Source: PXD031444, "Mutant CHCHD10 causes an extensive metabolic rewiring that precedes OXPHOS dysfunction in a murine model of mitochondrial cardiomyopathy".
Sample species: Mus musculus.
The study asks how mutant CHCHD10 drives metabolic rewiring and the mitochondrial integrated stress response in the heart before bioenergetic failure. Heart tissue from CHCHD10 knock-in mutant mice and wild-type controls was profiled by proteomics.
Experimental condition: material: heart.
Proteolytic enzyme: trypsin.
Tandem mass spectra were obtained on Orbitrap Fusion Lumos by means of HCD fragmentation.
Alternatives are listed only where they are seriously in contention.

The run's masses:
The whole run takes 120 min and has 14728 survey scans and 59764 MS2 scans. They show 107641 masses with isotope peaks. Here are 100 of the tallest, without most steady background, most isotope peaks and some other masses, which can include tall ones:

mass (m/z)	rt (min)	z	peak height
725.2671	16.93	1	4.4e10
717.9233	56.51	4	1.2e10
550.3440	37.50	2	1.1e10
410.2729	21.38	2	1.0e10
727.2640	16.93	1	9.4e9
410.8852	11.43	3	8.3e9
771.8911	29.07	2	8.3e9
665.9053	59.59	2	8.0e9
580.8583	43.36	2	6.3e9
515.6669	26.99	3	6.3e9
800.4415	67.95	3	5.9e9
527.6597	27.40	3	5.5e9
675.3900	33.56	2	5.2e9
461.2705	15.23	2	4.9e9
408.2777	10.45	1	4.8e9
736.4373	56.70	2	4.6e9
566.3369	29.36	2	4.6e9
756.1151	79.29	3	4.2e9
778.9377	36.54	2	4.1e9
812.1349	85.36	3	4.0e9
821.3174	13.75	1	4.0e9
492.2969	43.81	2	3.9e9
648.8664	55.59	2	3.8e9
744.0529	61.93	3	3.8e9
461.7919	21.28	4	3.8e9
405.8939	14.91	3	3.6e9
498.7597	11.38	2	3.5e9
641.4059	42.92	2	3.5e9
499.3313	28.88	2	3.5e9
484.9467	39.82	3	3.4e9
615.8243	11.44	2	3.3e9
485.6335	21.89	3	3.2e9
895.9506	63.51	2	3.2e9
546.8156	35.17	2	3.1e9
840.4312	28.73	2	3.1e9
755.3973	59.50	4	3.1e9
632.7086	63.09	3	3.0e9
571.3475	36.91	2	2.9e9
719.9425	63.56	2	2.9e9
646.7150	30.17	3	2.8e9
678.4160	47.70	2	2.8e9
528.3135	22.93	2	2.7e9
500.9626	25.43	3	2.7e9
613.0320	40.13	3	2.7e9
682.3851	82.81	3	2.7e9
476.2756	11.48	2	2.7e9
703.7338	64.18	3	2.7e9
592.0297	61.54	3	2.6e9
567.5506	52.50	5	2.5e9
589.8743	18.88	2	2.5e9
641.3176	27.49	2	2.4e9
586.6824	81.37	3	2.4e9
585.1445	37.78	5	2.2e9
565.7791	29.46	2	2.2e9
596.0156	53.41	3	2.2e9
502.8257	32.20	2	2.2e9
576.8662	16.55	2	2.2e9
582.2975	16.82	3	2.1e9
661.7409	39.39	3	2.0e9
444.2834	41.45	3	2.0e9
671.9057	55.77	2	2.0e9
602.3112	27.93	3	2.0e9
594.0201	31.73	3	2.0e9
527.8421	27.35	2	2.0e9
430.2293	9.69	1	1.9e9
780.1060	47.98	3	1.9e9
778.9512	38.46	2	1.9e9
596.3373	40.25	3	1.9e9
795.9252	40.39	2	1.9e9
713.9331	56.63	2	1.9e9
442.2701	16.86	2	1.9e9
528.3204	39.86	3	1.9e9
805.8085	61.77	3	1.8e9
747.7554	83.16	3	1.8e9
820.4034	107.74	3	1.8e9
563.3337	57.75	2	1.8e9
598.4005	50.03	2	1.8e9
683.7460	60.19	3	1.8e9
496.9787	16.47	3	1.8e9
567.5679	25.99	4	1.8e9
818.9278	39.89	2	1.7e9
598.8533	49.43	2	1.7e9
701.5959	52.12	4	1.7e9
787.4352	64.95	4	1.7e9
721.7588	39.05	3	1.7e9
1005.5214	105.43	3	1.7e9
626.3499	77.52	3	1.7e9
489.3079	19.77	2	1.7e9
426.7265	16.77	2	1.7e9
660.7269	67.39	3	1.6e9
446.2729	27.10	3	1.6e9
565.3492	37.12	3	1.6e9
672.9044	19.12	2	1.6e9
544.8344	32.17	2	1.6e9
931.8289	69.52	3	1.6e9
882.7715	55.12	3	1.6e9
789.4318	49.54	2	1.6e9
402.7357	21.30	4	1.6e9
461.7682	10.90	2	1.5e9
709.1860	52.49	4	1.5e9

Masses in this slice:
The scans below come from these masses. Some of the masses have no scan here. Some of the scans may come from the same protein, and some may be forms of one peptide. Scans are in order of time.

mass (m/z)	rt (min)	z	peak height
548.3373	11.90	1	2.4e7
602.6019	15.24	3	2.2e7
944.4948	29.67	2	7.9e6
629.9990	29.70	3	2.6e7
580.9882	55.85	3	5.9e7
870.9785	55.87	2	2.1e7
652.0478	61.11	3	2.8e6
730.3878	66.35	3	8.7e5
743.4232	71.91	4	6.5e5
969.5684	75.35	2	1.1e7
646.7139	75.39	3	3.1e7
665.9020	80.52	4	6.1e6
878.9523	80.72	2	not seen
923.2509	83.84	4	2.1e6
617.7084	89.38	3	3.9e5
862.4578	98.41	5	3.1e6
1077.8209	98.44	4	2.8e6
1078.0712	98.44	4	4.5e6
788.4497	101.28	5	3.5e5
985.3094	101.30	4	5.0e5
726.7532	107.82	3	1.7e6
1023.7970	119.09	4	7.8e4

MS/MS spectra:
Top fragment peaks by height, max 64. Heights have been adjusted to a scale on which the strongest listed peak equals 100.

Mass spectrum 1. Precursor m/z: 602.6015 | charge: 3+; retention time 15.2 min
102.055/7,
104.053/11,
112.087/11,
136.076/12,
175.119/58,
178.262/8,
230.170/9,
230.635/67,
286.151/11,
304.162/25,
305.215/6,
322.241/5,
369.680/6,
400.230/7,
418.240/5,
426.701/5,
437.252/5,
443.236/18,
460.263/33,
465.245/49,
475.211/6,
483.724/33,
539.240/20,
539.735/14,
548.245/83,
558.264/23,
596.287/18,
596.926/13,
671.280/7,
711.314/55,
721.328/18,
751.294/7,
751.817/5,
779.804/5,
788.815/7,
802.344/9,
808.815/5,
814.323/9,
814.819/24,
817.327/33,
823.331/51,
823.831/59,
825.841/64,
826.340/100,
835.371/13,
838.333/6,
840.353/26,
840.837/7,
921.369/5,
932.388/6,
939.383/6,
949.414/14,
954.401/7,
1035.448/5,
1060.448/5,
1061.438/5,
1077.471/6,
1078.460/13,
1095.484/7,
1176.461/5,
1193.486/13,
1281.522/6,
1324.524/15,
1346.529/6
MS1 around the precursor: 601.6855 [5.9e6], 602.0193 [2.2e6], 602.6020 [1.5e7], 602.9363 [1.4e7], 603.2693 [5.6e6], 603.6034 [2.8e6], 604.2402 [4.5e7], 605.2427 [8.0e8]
Interpretation: [TMTpro]-C[Carbamidomethyl]MDENNYDRER, 99%
Protein: Coiled-coil-helix-coiled-coil-helix domain-containing protein 7 (Chchd7, Q8K2Q5)
Annotated peaks:
102.055 → Imm-E
104.053 → Imm-M
112.087 → Imm-R-17
136.076 → Imm-Y
175.119 → y1
230.635 → y3^2+
286.151 → y2-18
304.162 → y2
305.215 → whole tag
369.680 → y5^2+
426.701 → y6^2+
437.252 → a1
443.236 → y3-17
460.263 → y3
465.245 → b1
475.211 → y7-17^2+
483.724 → y7^2+
539.240 → y8-18^2+
539.735 → y8-17^2+
548.245 → y8^2+
558.264 → y4-17
596.287 → b2
596.926 → precursor-17^3+
671.280 → y10^2+
711.314 → b3
721.328 → y5-17
751.817 → b9^2+
835.371 → y6-17
840.353 → b4
949.414 → y7-17
954.401 → b5
1077.471 → y8-18
1078.460 → y8-17
1095.484 → y8
1193.486 → y9-17
1324.524 → y10-17
1346.529 → b8

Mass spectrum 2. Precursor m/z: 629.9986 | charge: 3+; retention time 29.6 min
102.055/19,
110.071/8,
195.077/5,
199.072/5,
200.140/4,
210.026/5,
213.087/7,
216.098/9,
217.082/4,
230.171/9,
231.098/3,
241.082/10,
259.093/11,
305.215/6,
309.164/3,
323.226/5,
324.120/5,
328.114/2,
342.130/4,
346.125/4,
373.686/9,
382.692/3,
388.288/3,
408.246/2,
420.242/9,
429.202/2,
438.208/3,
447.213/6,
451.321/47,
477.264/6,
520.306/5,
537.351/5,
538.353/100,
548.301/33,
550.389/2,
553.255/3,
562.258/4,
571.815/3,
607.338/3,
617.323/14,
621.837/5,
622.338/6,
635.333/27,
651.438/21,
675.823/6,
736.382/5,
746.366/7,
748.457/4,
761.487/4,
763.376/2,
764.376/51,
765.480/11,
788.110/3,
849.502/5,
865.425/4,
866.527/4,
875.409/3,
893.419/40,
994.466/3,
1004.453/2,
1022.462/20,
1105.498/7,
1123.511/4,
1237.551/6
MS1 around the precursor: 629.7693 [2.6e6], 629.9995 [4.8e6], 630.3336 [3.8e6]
Interpretation: [TMTpro]-DGASEEETNLSK[TMTpro], 99%
Protein: Carboxylesterase 1D (Ces1d, Q8VCT4)
Annotated peaks:
102.055 → Imm-E
199.072 → int SE-18
213.087 → int ET-18
216.098 → int TN
217.082 → int SE
231.098 → int ET
241.082 → int EE-18
259.093 → int EE
305.215 → whole tag
328.114 → int SEE-18
346.125 → int SEE
420.242 → b1
451.321 → y1
477.264 → b2
520.306 → a3
538.353 → y2
548.301 → b3
607.338 → a4
617.323 → b4-18
635.333 → b4
651.438 → y3
736.382 → a5
746.366 → b5-18
748.457 → y4-17
764.376 → b5
765.480 → y4
849.502 → y5-17
865.425 → a6
866.527 → y5
875.409 → b6-18
893.419 → b6
994.466 → a7
1004.453 → b7-18
1022.462 → b7
1105.498 → b8-18
1123.511 → b8
1237.551 → b9

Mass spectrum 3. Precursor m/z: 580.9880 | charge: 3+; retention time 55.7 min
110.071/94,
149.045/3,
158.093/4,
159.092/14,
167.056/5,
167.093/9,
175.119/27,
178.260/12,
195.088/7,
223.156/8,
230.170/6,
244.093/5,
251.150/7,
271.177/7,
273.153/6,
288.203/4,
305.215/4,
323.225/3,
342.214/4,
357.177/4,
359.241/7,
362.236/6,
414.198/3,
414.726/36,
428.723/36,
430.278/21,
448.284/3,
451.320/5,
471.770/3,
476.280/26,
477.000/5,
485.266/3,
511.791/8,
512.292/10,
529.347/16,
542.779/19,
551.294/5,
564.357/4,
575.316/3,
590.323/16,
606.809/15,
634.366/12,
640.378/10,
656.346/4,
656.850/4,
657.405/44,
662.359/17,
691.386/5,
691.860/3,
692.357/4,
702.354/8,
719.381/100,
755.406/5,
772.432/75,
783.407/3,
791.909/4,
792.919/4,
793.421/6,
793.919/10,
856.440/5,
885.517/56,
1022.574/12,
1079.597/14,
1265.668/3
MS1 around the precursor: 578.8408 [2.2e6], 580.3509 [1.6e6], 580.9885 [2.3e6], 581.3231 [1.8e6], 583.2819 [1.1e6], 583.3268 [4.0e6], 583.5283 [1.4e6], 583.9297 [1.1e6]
Interpretation: [TMTpro]-GNWGHLDQVAALR, 99%
Protein: Carboxylesterase 1D (Ces1d, Q8VCT4)
Annotated peaks:
110.071 → Imm-H
158.093 → y1-17
159.092 → Imm-W
167.093 → int GH-28
175.119 → y1
195.088 → int GH
223.156 → int HL-28
244.093 → int DQ
251.150 → int HL
271.177 → y2-17
288.203 → y2
305.215 → whole tag
342.214 → y3-17
357.177 → int LDQ
359.241 → y3
362.236 → b1
414.198 → int DQVA
428.723 → b5^2+
430.278 → y4
448.284 → a2
476.280 → b2
485.266 → b6^2+
511.791 → y9^2+
512.292 → y9^2+ 13C
529.347 → y5
542.779 → b7^2+
575.316 → precursor-17^3+
606.809 → b8^2+
634.366 → a3
640.378 → y6-17
656.346 → b9^2+
656.850 → b9^2+ 13C
657.405 → y6
662.359 → b3
691.386 → a4
691.860 → b10^2+
692.357 → b10^2+ 13C
702.354 → b4-17
719.381 → b4
755.406 → y7-17
772.432 → y7
856.440 → b5
885.517 → y8
1022.574 → y9
1079.597 → y10
1265.668 → y11

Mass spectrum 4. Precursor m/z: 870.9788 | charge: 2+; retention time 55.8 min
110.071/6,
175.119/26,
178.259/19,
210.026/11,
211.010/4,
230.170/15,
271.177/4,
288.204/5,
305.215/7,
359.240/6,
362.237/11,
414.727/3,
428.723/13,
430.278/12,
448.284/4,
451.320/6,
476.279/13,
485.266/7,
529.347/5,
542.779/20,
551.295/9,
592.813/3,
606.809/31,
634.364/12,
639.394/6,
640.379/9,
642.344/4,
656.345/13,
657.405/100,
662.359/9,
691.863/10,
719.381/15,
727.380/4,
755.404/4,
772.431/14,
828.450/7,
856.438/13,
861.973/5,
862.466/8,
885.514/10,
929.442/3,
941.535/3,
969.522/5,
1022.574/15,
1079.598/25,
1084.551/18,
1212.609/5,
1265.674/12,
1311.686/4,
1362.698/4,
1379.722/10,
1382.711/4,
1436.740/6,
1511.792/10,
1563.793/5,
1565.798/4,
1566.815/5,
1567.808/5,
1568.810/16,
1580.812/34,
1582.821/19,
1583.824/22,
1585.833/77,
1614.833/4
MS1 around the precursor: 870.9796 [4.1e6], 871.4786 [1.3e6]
The same neutral mass as scan 3, in a different charge state and at about the same time. Recurring here: that scan's y4, y5, y6, y7, y8, y9, y10 and y11.
Interpretation: [TMTpro]-GNWGHLDQVAALR, 99%
Protein: Carboxylesterase 1D (Ces1d, Q8VCT4)
Annotated peaks:
110.071 → Imm-H
175.119 → y1
271.177 → y2-17
288.204 → y2
305.215 → whole tag
359.240 → y3
362.237 → b1
430.278 → y4
448.284 → a2
476.279 → b2
485.266 → b6^2+
529.347 → y5
542.779 → b7^2+
606.809 → b8^2+
634.364 → a3
640.379 → y6-17
656.345 → b9^2+
657.405 → y6
662.359 → b3
691.863 → b10^2+
719.381 → b4
727.380 → b11^2+
755.404 → y7-17
772.431 → y7
828.450 → a5
856.438 → b5
861.973 → precursor-18^2+
862.466 → precursor-17^2+
885.514 → y8
941.535 → a6
969.522 → b6
1022.574 → y9
1079.598 → y10
1084.551 → b7
1212.609 → b8
1265.674 → y11
1311.686 → b9
1362.698 → y12-17
1379.722 → y12
1382.711 → b10

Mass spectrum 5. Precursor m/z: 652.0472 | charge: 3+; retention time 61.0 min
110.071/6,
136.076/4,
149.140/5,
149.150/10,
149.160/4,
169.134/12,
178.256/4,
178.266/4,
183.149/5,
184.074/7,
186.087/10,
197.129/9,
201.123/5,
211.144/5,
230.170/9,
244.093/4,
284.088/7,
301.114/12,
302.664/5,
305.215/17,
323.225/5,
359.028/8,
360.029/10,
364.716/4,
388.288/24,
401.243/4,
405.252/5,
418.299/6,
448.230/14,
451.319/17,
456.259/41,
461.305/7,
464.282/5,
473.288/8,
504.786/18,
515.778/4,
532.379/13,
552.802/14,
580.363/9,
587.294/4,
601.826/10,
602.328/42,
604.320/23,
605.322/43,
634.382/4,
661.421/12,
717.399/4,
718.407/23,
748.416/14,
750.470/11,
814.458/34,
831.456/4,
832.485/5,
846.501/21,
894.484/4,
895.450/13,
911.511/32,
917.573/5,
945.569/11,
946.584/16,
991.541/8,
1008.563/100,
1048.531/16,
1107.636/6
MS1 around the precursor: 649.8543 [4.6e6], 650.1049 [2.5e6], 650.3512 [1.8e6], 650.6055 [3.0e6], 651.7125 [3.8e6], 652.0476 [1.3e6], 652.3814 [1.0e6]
Interpretation: [TMTpro]-ISENM[Oxidation]IPVVAEK[TMTpro], 90%
Protein: Carboxylesterase 1D (Ces1d, Q8VCT4)
Annotated peaks:
305.215 → whole tag
418.299 → b1
451.319 → y1
580.363 → y2
748.416 → b4
750.470 → y4
831.456 → b5-64
895.450 → b5
946.584 → y6

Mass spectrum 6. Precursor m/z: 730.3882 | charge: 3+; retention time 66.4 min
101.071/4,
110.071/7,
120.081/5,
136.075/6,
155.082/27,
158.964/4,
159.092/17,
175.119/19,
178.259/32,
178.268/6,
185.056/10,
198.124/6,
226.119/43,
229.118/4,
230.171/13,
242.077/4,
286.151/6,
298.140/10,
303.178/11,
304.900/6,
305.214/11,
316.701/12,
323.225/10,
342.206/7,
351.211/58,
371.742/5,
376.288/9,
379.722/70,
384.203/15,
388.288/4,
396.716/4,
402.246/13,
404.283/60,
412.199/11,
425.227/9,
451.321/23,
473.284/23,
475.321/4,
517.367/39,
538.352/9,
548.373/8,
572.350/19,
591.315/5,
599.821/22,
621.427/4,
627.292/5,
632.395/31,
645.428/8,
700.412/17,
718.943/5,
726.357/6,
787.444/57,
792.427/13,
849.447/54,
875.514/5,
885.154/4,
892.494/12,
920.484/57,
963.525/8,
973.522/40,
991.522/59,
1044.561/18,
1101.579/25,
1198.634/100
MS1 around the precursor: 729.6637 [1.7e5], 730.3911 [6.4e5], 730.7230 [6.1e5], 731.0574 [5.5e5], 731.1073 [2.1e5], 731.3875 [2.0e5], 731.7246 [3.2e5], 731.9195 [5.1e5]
Interpretation: [TMTpro]-VLDC[Carbamidomethyl]GAAPGAWSQVAVQR, 99%
Protein: rRNA methyltransferase 2, mitochondrial (Mrm2, Q9CPY0)
Annotated peaks:
101.071 → Imm-Q
155.082 → int PG
159.092 → Imm-W
175.119 → y1
226.119 → int APG
229.118 → int LD
286.151 → y2-17
303.178 → y2
305.214 → whole tag
376.288 → a1
402.246 → y3
404.283 → b1
412.199 → int PGAW
473.284 → y4
517.367 → b2
572.350 → y5
599.821 → y11^2+
627.292 → int PGAWSQ
632.395 → b3
700.412 → y6
787.444 → y7
792.427 → b4
849.447 → b5
892.494 → a6
920.484 → b6
963.525 → a7
973.522 → y8
991.522 → b7
1044.561 → y9
1101.579 → y10
1198.634 → y11

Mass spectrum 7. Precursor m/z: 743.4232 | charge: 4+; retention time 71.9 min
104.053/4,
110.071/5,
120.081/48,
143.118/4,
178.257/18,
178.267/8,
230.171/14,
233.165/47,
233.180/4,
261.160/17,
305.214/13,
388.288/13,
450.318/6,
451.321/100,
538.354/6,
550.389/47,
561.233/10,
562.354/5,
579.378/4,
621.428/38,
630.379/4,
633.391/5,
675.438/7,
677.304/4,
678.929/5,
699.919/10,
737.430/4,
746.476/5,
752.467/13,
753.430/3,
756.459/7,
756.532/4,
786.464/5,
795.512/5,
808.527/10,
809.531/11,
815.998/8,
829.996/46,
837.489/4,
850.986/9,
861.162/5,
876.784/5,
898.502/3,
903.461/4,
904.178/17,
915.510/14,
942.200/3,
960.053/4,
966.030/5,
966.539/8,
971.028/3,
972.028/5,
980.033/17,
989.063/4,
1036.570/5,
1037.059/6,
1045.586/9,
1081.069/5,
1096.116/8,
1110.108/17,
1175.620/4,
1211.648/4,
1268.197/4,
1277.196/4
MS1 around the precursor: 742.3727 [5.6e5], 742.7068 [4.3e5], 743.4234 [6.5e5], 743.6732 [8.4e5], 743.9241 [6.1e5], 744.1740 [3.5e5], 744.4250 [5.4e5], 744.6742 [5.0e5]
Interpretation: FLEEEVRPLLK[TMTpro]PYGNEMAVK[TMTpro], 99%
Protein: Adenylosuccinate lyase (Adsl, P54822)
Annotated peaks:
104.053 → Imm-M
120.081 → Imm-F
233.165 → a2
261.160 → b2
305.214 → whole tag
451.321 → y1
550.389 → y2
561.233 → int PYGNE
621.428 → y3
752.467 → y4
756.532 → int PLLK[TMTpro]
829.996 → b11^2+
861.162 → y17^3+
903.461 → b7
904.178 → y18^3+
960.053 → b13^2+
1045.586 → b15^2+
1110.108 → b16^2+
1175.620 → b17^2+

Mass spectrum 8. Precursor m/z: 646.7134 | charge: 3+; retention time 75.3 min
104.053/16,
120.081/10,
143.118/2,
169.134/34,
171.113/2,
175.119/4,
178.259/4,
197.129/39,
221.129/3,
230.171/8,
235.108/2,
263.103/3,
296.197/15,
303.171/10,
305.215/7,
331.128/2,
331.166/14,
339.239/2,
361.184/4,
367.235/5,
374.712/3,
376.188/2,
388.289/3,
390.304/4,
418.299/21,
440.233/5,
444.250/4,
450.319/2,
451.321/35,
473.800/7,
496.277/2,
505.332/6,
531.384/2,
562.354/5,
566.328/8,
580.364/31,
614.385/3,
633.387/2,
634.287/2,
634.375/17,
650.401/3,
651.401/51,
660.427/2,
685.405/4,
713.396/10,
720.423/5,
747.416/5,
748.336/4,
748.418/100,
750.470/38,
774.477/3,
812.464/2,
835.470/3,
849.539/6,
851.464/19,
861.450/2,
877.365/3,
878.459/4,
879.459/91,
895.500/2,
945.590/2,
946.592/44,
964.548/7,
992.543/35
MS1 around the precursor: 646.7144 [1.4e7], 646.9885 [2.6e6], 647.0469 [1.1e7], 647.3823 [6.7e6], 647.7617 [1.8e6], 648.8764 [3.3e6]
Against scan 5, the neutral mass is about 16.00 Da lighter. Shared peaks include that scan's b1, b4, y1, y2, y4 and y6. Shifted by that mass: that scan's b5 to 879.459.
Interpretation: [TMTpro]-ISENMIPVVAEK[TMTpro], 99%
Protein: Carboxylesterase 1D (Ces1d, Q8VCT4)
Annotated peaks:
104.053 → Imm-M
143.118 → int VA-28
169.134 → int PV-28
171.113 → int VA
197.129 → int PV
296.197 → int PVV
305.215 → whole tag
331.128 → int SEN
367.235 → int PVVA
390.304 → a1
418.299 → b1
451.321 → y1
473.800 → y6^2+
496.277 → int PVVAE
505.332 → b2
562.354 → y2-18
580.364 → y2
633.387 → y3-18
634.375 → b3
651.401 → y3
720.423 → a4
748.418 → b4
750.470 → y4
849.539 → y5
851.464 → a5
861.450 → b5-18
879.459 → b5
946.592 → y6
964.548 → a6
992.543 → b6

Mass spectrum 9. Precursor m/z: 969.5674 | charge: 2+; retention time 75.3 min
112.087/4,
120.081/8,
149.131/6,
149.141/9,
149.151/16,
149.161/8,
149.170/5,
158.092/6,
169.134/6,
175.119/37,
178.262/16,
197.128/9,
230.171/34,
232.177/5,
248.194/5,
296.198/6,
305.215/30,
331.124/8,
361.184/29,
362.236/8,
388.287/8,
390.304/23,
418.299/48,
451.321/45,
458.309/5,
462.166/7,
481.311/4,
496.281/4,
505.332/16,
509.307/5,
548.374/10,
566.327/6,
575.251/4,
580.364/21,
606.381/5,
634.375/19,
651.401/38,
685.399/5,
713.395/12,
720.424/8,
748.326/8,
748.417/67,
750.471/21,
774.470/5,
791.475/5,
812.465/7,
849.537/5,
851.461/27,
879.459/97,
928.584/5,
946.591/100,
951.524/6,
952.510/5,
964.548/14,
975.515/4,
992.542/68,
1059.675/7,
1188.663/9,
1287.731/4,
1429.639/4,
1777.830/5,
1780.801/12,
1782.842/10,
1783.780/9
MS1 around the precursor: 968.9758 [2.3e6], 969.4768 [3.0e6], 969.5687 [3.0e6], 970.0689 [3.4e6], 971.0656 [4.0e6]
The same neutral mass as scan 8, in a different charge state and at about the same time. Recurring here: that scan's b5, b6, y1, y2, y3, y4, y5 and y6.
Interpretation: [TMTpro]-ISENMIPVVAEK[TMTpro], 99%
Protein: Carboxylesterase 1D (Ces1d, Q8VCT4)
Annotated peaks:
169.134 → int PV-28
197.128 → int PV
296.198 → int PVV
305.215 → whole tag
331.124 → int SEN
390.304 → a1
418.299 → b1
451.321 → y1
462.166 → int SENM
496.281 → int PVVAE
505.332 → b2
580.364 → y2
606.381 → a3
634.375 → b3
651.401 → y3
720.424 → a4
748.417 → b4
750.471 → y4
849.537 → y5
851.461 → a5
879.459 → b5
928.584 → y6-18
946.591 → y6
964.548 → a6
975.515 → b6-17
992.542 → b6
1059.675 → y7
1188.663 → b8
1287.731 → b9
Another precursor seems to contribute: [TMTpro]-GFGFVTFENSADADR/2 at m/z 968.97, with y1 175.119, y3 361.184, b2 509.307, b3 566.327, b4 713.395, y7 748.326, b5 812.465

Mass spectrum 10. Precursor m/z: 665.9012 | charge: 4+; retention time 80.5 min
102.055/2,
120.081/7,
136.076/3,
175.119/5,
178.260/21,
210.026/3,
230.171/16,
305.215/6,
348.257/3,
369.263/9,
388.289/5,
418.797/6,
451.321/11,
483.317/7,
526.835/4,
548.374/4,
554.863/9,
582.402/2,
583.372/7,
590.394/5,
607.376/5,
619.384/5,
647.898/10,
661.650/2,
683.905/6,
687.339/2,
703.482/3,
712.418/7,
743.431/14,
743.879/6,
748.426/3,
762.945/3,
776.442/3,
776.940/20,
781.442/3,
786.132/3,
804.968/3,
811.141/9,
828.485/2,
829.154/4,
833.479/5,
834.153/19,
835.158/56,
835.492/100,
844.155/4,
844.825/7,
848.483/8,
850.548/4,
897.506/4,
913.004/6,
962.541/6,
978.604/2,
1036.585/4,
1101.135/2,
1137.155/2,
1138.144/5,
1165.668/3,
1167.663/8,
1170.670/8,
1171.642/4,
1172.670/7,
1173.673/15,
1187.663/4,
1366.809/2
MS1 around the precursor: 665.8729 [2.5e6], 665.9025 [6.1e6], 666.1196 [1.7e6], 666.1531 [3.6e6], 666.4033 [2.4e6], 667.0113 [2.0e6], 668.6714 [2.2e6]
Interpretation: [TMTpro]-K[TMTpro]VESLEEEIQFLRK[TMTpro], 99%
Protein: Glial fibrillary acidic protein (Gfap, P03995)
Annotated peaks:
102.055 → Imm-E
120.081 → Imm-F
305.215 → whole tag
369.263 → b1^2+
418.797 → b2^2+
451.321 → y1
483.317 → b3^2+
526.835 → b4^2+
554.863 → y6^2+
583.372 → b5^2+
590.394 → y2-17
619.384 → y7^2+
647.898 → b6^2+
661.650 → precursor-17^4+
683.905 → y8^2+
703.482 → y3-17
712.418 → b7^2+
748.426 → y9^2+
776.940 → b8^2+
804.968 → y10^2+
833.479 → b9^2+
848.483 → y11^2+
850.548 → y4-17
897.506 → b10^2+
913.004 → y12^2+
962.541 → y13^2+
978.604 → y5-17
1366.809 → y8

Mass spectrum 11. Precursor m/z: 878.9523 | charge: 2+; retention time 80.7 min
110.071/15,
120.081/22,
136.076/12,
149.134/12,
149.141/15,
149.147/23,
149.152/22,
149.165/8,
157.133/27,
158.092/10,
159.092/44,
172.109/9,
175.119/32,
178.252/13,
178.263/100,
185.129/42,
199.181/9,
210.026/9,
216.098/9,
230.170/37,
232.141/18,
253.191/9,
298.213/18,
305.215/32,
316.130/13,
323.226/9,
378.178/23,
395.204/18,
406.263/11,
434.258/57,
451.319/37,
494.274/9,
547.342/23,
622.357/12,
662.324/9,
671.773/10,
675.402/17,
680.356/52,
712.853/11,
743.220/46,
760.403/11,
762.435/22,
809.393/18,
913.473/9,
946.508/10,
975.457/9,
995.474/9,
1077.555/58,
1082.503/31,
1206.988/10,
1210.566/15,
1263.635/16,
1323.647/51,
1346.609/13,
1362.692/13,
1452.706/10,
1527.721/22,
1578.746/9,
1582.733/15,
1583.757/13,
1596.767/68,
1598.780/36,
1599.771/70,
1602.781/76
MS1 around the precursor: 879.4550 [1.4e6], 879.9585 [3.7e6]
Interpretation: [TMTpro]-ELQSWEWVYGR, 99%
Protein: Lipoyl amidotransferase LIPT1, mitochondrial (Lipt1, Q8VCM4)
Annotated peaks:
136.076 → Imm-Y
158.092 → y1-17
159.092 → Imm-W
175.119 → y1
232.141 → y2
305.215 → whole tag
378.178 → y3-17
395.204 → y3
406.263 → a1
434.258 → b1
494.274 → y4
547.342 → b2
662.324 → y10^2+
675.402 → b3
680.356 → y5
762.435 → b4
809.393 → y6
995.474 → y7
1077.555 → b6
1082.503 → y8
1210.566 → y9
1263.635 → b7
1323.647 → y10
1362.692 → b8

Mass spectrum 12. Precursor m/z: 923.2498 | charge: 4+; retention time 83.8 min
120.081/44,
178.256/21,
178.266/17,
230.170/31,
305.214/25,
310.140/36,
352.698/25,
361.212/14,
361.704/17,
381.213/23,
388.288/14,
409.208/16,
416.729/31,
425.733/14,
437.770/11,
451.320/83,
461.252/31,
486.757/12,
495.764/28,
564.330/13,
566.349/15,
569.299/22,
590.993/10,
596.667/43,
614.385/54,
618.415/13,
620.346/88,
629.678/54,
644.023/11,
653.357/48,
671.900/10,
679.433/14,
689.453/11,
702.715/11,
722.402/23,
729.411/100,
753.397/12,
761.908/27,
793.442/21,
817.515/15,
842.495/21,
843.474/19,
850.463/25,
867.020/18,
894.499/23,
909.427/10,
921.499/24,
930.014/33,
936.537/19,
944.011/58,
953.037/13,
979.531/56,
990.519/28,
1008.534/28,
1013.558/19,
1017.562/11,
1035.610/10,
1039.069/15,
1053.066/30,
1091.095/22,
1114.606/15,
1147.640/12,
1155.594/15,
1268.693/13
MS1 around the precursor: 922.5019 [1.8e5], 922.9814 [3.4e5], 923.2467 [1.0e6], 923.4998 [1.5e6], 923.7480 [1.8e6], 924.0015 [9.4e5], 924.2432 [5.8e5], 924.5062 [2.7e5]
Interpretation: [TMTpro]-GTTGTQASFLQLFEGDHQK[TMTpro]VEQLDK[TMTpro], 90%
Protein: Adenylosuccinate lyase (Adsl, P54822)
Annotated peaks:
120.081 → Imm-F
305.214 → whole tag
451.320 → y1
564.330 → b3
566.349 → y2
679.433 → y3
722.402 → b5
850.463 → b6
867.020 → y9^2+
921.499 → b7
936.537 → y5
953.037 → y11^2+
990.519 → b8-18
1008.534 → b8
1017.562 → y12^2+
1035.610 → y6
1091.095 → y13^2+
1147.640 → y14^2+
1155.594 → b9
1268.693 → b10
Another precursor seems to contribute: [TMTpro]-FSK[TMTpro]EEIDQM[Oxidation]FAAFPPDVTGNLDYK[TMTpro]/4 at m/z 923.49, with y2 614.385, y3 729.411, y4 842.495, y6 1013.558, y7 1114.606

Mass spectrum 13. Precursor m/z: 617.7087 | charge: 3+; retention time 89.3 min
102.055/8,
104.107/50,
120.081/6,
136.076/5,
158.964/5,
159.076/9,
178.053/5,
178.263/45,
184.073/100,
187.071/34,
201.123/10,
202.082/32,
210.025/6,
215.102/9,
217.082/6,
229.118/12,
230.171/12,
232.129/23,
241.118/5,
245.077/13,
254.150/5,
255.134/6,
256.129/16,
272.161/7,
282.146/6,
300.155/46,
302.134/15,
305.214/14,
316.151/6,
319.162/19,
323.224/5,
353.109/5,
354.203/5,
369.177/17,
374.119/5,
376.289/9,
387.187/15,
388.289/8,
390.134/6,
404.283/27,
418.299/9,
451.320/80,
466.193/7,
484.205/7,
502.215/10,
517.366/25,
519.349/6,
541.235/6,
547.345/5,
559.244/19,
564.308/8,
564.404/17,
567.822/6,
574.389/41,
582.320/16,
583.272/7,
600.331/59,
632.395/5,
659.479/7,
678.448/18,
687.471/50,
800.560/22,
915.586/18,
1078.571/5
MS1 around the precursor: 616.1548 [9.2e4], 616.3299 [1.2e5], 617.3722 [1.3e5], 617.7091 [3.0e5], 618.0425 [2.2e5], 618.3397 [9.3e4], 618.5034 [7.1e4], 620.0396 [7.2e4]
Interpretation: [TMTpro]-VLGLLDEENIK[TMTpro], 99%
Protein: ABC-type organic anion transporter ABCA8B (Abca8b, Q8K440)
Annotated peaks:
102.055 → Imm-E
305.214 → whole tag
374.119 → int DEE
376.289 → a1
404.283 → b1
451.320 → y1
517.366 → b2
564.404 → y2
574.389 → b3
659.479 → a4
678.448 → y3
687.471 → b4
800.560 → b5
915.586 → b6

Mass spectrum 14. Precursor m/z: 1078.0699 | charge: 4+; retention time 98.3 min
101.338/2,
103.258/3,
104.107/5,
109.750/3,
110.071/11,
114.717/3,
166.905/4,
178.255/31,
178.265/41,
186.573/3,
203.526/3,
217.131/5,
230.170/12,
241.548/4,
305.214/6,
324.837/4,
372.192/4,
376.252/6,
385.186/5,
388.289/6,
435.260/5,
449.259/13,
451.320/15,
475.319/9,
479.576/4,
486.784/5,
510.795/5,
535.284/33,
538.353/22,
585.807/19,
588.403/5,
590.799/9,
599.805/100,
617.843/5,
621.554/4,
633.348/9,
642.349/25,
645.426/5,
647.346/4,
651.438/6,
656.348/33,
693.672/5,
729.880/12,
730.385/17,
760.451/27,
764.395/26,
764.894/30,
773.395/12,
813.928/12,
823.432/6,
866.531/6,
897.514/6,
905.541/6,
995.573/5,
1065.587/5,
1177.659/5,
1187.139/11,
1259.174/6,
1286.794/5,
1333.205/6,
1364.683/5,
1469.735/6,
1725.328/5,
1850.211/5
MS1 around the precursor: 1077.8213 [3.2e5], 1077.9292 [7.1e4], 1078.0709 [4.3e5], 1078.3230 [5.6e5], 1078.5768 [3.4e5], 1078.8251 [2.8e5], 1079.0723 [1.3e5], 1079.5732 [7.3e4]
Interpretation: [TMTpro]-AVIGDHGDEIFSVFGSPFLK[TMTpro]DGASEEETNLSK[TMTpro] selected as M+1, 99%
Protein: Carboxylesterase 1D (Ces1d, Q8VCT4)
Annotated peaks:
110.071 → Imm-H
305.214 → whole tag
376.252 → b1
449.259 → b6^2+
451.320 → y1
475.319 → b2
535.284 → b8^2+
538.353 → y2
588.403 → b3
590.799 → b9-18^2+
599.805 → b9^2+
645.426 → b4
647.346 → b10-18^2+
651.438 → y3
656.348 → b10^2+
729.880 → b11^2+
730.385 → b11^2+ 13C
760.451 → b5
764.395 → b12-18^2+
764.894 → b12-18^2+ 13C
773.395 → b12^2+
813.928 → b13-18^2+
866.531 → y5
897.514 → b6
905.541 → int PFLK[TMTpro]D
995.573 → y6
1187.139 → y16^2+
1259.174 → y18^2+

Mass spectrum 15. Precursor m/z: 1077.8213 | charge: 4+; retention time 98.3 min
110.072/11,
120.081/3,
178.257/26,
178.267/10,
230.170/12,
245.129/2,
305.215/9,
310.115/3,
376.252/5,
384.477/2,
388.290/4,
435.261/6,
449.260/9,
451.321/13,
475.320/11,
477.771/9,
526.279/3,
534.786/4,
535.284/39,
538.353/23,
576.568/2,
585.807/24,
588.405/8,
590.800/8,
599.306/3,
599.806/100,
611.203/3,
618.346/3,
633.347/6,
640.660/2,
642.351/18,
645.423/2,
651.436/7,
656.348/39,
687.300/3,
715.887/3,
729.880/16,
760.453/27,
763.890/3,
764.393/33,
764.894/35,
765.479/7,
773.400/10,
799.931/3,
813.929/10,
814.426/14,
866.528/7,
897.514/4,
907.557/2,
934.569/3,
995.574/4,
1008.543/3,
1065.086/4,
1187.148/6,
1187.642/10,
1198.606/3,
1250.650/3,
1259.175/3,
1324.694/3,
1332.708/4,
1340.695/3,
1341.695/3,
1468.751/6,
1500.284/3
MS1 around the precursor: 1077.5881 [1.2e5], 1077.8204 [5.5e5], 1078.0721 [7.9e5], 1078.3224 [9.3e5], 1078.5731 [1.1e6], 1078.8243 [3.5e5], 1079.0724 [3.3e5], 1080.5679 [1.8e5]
Against scan 2, this peptide measures about 2420.28 Da heavier. Shared peaks include that scan's y1, y2, y3, y4 and y5.
Interpretation: [TMTpro]-AVIGDHGDEIFSVFGSPFLK[TMTpro]DGASEEETNLSK[TMTpro], 99%
Protein: Carboxylesterase 1D (Ces1d, Q8VCT4)
Annotated peaks:
110.072 → Imm-H
120.081 → Imm-F
245.129 → int PF
305.215 → whole tag
310.115 → int GDH
376.252 → b1
449.260 → b6^2+
451.321 → y1
475.320 → b2
477.771 → b7^2+
526.279 → b8-18^2+
535.284 → b8^2+
538.353 → y2
588.405 → b3
590.800 → b9-18^2+
599.806 → b9^2+
645.423 → b4
651.436 → y3
656.348 → b10^2+
729.880 → b11^2+
760.453 → b5
764.393 → b12-18^2+
764.894 → b12-18^2+ 13C
765.479 → y4
773.400 → b12^2+
813.929 → b13-18^2+
814.426 → b13-18^2+ 13C
866.528 → y5
897.514 → b6
995.574 → y6
1008.543 → y13^2+
1065.086 → y14^2+
1187.148 → y16^2+
1187.642 → y16^2+ 13C
1198.606 → b9
1250.650 → y18-17^2+
1259.175 → y18^2+
1332.708 → y19^2+
1340.695 → y9
1341.695 → y9 13C
1468.751 → y11

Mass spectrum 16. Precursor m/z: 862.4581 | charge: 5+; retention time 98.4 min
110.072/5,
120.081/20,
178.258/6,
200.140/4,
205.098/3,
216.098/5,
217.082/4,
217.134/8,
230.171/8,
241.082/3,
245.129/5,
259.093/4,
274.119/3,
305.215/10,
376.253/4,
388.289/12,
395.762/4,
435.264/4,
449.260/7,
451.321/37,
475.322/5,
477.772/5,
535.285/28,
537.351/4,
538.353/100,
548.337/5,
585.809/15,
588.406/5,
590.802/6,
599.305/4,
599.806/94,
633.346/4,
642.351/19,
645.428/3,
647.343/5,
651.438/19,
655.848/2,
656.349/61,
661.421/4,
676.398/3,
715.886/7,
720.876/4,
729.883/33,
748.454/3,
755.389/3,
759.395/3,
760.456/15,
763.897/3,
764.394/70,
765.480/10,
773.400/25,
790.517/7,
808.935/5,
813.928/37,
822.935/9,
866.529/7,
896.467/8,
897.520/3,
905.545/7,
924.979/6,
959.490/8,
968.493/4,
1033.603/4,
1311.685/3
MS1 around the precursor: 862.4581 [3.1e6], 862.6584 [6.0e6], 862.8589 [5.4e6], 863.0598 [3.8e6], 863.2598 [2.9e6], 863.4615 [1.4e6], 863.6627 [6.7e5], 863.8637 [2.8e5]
Same neutral mass as scan 15, at another charge and at about the same time. Recurring here: that scan's b10^2+, b11^2+, b12^2+, y1, y2, y3, y4 and y5.
Interpretation: [TMTpro]-AVIGDHGDEIFSVFGSPFLK[TMTpro]DGASEEETNLSK[TMTpro], 99%
Protein: Carboxylesterase 1D (Ces1d, Q8VCT4)
Annotated peaks:
110.072 → Imm-H
120.081 → Imm-F
205.098 → int FG
216.098 → int TN
217.082 → int SE
217.134 → int PF-28
241.082 → int EE-18
245.129 → int PF
259.093 → int EE
305.215 → whole tag
376.253 → b1
449.260 → b6^2+
451.321 → y1
475.322 → b2
477.772 → b7^2+
535.285 → b8^2+
538.353 → y2
548.337 → int K[TMTpro]D
588.406 → b3
590.802 → b9-18^2+
599.806 → b9^2+
645.428 → b4
647.343 → b10-18^2+
651.438 → y3
656.349 → b10^2+
661.421 → int LK[TMTpro]D
676.398 → int K[TMTpro]DGA
720.876 → b11-18^2+
729.883 → b11^2+
748.454 → y4-17
760.456 → b5
764.394 → b12-18^2+
765.480 → y4
773.400 → b12^2+
790.517 → int PFLK[TMTpro]
813.928 → b13-18^2+
822.935 → b13^2+
866.529 → y5
896.467 → b14^2+
897.520 → b6
905.545 → int PFLK[TMTpro]D
924.979 → b15^2+
959.490 → b16-18^2+
968.493 → b16^2+
1311.685 → b10

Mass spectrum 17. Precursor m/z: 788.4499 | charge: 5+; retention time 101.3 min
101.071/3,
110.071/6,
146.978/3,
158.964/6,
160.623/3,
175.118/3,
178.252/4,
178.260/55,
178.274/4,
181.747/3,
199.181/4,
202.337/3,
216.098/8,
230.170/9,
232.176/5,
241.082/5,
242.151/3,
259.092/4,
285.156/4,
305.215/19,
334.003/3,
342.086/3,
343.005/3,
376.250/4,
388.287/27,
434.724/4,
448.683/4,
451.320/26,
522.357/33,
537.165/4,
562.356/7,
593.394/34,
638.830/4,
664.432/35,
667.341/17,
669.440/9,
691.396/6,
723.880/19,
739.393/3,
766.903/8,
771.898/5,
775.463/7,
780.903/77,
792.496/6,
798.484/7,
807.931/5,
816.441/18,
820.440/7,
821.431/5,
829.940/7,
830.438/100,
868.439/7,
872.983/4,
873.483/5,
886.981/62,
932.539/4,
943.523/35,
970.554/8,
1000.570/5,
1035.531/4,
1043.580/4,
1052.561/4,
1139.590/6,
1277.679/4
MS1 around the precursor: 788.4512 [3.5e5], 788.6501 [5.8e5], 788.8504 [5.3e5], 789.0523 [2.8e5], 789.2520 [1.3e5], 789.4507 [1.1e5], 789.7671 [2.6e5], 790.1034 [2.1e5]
Interpretation: [TMTpro]-AYAEELASHGLNVILISQEEEK[TMTpro]LQAAAK[TMTpro], 99%
Protein: Inactive hydroxysteroid dehydrogenase-like protein 1 (Hsdl1, Q8BTX9)
Annotated peaks:
101.071 → Imm-Q
110.071 → Imm-H
216.098 → int SQ
241.082 → int EE-18
242.151 → int LQ
259.092 → int EE
285.156 → int GLN
305.215 → whole tag
376.250 → b1
451.320 → y1
522.357 → y2
562.356 → int EK[TMTpro]
593.394 → y3
638.830 → b9^2+
664.432 → y4
667.341 → b10^2+
669.440 → y7^2+
691.396 → int EEK[TMTpro]
723.880 → b11^2+
739.393 → b4
771.898 → b12-18^2+
775.463 → y5-17
780.903 → b12^2+
792.496 → y5
798.484 → y9^2+
820.440 → int EEEK[TMTpro]
821.431 → b13-18^2+
830.438 → b13^2+
868.439 → b5
886.981 → b14^2+
943.523 → b15^2+
970.554 → y12^2+
1043.580 → b17^2+
1052.561 → b7
1139.590 → b8

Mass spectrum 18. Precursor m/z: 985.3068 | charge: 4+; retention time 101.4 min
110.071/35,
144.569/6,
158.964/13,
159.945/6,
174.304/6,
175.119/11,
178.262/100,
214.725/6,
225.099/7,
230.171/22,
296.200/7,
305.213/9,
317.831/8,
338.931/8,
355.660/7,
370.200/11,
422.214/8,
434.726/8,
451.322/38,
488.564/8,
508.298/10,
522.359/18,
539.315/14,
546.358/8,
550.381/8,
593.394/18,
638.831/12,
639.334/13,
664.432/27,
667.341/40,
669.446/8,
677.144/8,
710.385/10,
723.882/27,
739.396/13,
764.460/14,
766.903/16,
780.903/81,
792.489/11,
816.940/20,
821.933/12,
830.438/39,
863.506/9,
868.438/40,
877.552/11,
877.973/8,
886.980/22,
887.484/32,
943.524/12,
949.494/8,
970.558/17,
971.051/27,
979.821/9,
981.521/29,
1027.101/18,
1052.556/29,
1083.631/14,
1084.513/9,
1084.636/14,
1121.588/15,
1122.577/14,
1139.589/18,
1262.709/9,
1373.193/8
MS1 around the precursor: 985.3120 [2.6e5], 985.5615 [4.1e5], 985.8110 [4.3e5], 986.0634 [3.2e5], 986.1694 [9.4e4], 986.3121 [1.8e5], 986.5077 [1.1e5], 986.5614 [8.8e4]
The same neutral mass as scan 17, in a different charge state and at about the same time. Shared peaks include scan 17's b15^2+, y1, y2, y3, y4, y5, y7^2+ and y12^2+.
Interpretation: [TMTpro]-AYAEELASHGLNVILISQEEEK[TMTpro]LQAAAK[TMTpro], 99%
Protein: Inactive hydroxysteroid dehydrogenase-like protein 1 (Hsdl1, Q8BTX9)
Annotated peaks:
110.071 → Imm-H
225.099 → int SH
305.213 → whole tag
422.214 → int HGLN
451.322 → y1
522.359 → y2
539.315 → b2
593.394 → y3
638.831 → b9^2+
639.334 → b9^2+ 13C
664.432 → y4
667.341 → b10^2+
669.446 → y7^2+
723.882 → b11^2+
739.396 → b4
780.903 → b12^2+
792.489 → y5
821.933 → b13-17^2+
830.438 → b13^2+
868.438 → b5
877.973 → b14-18^2+
886.980 → b14^2+
887.484 → b14^2+ 13C
943.524 → b15^2+
970.558 → y12^2+
971.051 → y12^2+ 13C
981.521 → b6
1027.101 → y13^2+
1052.556 → b7
1083.631 → y14^2+
1121.588 → b8-18
1139.589 → b8

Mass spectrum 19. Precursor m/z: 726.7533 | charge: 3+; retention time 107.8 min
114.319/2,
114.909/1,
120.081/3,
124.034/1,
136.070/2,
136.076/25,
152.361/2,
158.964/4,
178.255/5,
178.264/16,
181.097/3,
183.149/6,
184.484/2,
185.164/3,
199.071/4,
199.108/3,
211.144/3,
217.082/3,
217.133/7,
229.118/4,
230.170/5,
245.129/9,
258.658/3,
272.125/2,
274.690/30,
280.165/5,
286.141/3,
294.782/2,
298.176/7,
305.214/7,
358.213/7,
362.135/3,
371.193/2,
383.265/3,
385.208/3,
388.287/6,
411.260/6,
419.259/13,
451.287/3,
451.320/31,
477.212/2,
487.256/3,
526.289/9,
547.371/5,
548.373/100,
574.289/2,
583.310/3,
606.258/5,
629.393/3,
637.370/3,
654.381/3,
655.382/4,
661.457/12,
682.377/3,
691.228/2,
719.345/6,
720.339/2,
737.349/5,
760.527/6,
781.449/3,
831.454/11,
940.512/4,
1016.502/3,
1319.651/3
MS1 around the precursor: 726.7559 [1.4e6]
Interpretation: ESYPFLPTVIDGVVLPK[TMTpro], 90%
Protein: Carboxylesterase 1D (Ces1d, Q8VCT4)
Annotated peaks:
120.081 → Imm-F
136.076 → Imm-Y
181.097 → int PT-18
183.149 → int LP-28
199.071 → b2-18
199.108 → int PT
211.144 → int LP
217.082 → b2
217.133 → int PF-28
229.118 → int ID
245.129 → int PF
272.125 → int DGV
274.690 → y2^2+
280.165 → int PTV-18
286.141 → int IDG
298.176 → int PTV
305.214 → whole tag
358.213 → int PFL
362.135 → b3-18
371.193 → int DGVV
385.208 → int VIDG
411.260 → int LPTV
451.320 → y1
526.289 → int PTVID
548.373 → y2
583.310 → int PTVIDG
606.258 → b5-18
655.382 → int PFLPTV
661.457 → y3
719.345 → b6-18
737.349 → b6
760.527 → y4
1016.502 → b9-18
1319.651 → b12

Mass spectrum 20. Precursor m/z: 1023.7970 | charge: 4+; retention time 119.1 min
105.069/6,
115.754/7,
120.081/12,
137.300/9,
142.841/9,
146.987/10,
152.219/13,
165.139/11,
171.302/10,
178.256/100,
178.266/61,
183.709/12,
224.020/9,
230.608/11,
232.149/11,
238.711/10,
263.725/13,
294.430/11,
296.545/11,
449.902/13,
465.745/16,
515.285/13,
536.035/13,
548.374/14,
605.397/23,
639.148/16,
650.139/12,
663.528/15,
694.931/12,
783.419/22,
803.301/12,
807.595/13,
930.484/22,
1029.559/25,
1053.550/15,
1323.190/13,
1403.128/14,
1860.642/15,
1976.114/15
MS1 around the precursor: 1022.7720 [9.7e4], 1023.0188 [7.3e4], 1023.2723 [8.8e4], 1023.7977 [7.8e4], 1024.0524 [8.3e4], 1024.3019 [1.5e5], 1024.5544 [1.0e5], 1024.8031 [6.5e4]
Interpretation: [TMTpro]-VTDYFVVAGLTDTSTLLDQEINRTDTNSIGPK[TMTpro], 60%
Protein: DENN domain-containing protein 4C (Dennd4c, A6H8H2), if the peptide is right
Annotated peaks:
120.081 → Imm-F
548.374 → y2
605.397 → y3
783.419 → b4
930.484 → b5
1029.559 → b6

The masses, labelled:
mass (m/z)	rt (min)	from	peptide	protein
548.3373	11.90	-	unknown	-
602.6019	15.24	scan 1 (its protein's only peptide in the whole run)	[TMTpro]-C[Carbamidomethyl]MDENNYDRER	Chchd7 (rests on one peptide)
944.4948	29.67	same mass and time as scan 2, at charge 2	[TMTpro]-DGASEEETNLSK[TMTpro]	Ces1d
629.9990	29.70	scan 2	[TMTpro]-DGASEEETNLSK[TMTpro]	Ces1d
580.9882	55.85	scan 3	[TMTpro]-GNWGHLDQVAALR	Ces1d
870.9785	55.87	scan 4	[TMTpro]-GNWGHLDQVAALR	Ces1d
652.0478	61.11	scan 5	[TMTpro]-ISENM[Oxidation]IPVVAEK[TMTpro]	Ces1d
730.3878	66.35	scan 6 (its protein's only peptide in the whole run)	[TMTpro]-VLDC[Carbamidomethyl]GAAPGAWSQVAVQR	Mrm2 (rests on one peptide)
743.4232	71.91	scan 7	FLEEEVRPLLK[TMTpro]PYGNEMAVK[TMTpro]	Adsl
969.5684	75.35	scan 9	[TMTpro]-ISENMIPVVAEK[TMTpro]	Ces1d
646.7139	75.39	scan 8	[TMTpro]-ISENMIPVVAEK[TMTpro]	Ces1d
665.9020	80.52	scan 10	[TMTpro]-K[TMTpro]VESLEEEIQFLRK[TMTpro]	Gfap
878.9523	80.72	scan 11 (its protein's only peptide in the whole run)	[TMTpro]-ELQSWEWVYGR	Lipt1 (rests on one peptide)
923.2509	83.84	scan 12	[TMTpro]-GTTGTQASFLQLFEGDHQK[TMTpro]VEQLDK[TMTpro]	Adsl
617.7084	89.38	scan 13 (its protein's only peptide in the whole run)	[TMTpro]-VLGLLDEENIK[TMTpro]	Abca8b (rests on one peptide)
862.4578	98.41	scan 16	[TMTpro]-AVIGDHGDEIFSVFGSPFLK[TMTpro]DGASEEETNLSK[TMTpro]	Ces1d
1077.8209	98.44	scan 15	[TMTpro]-AVIGDHGDEIFSVFGSPFLK[TMTpro]DGASEEETNLSK[TMTpro]	Ces1d
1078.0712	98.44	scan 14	[TMTpro]-AVIGDHGDEIFSVFGSPFLK[TMTpro]DGASEEETNLSK[TMTpro] selected as M+1	Ces1d
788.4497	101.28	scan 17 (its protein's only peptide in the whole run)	[TMTpro]-AYAEELASHGLNVILISQEEEK[TMTpro]LQAAAK[TMTpro]	Hsdl1 (rests on one peptide)
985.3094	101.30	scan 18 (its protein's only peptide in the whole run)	[TMTpro]-AYAEELASHGLNVILISQEEEK[TMTpro]LQAAAK[TMTpro]	Hsdl1 (rests on one peptide)
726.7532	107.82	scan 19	ESYPFLPTVIDGVVLPK[TMTpro]	Ces1d
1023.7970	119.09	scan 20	[TMTpro]-VTDYFVVAGLTDTSTLLDQEINRTDTNSIGPK[TMTpro] (uncertain)	Dennd4c, if the peptide is right

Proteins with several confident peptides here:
- Scans 2, 3, 4, 5, 8, 9, 14, 15, 16 and 19: 5 peptides of Carboxylesterase 1D (Ces1d, Q8VCT4). These scans cover residues 187-199, 313-329, 389-400 and 461-492 of its 565 residues.
- Scans 7 and 12: 2 peptides of Adenylosuccinate lyase (Adsl, P54822). These scans cover residues 200-224 and 460-479 of its 484 residues.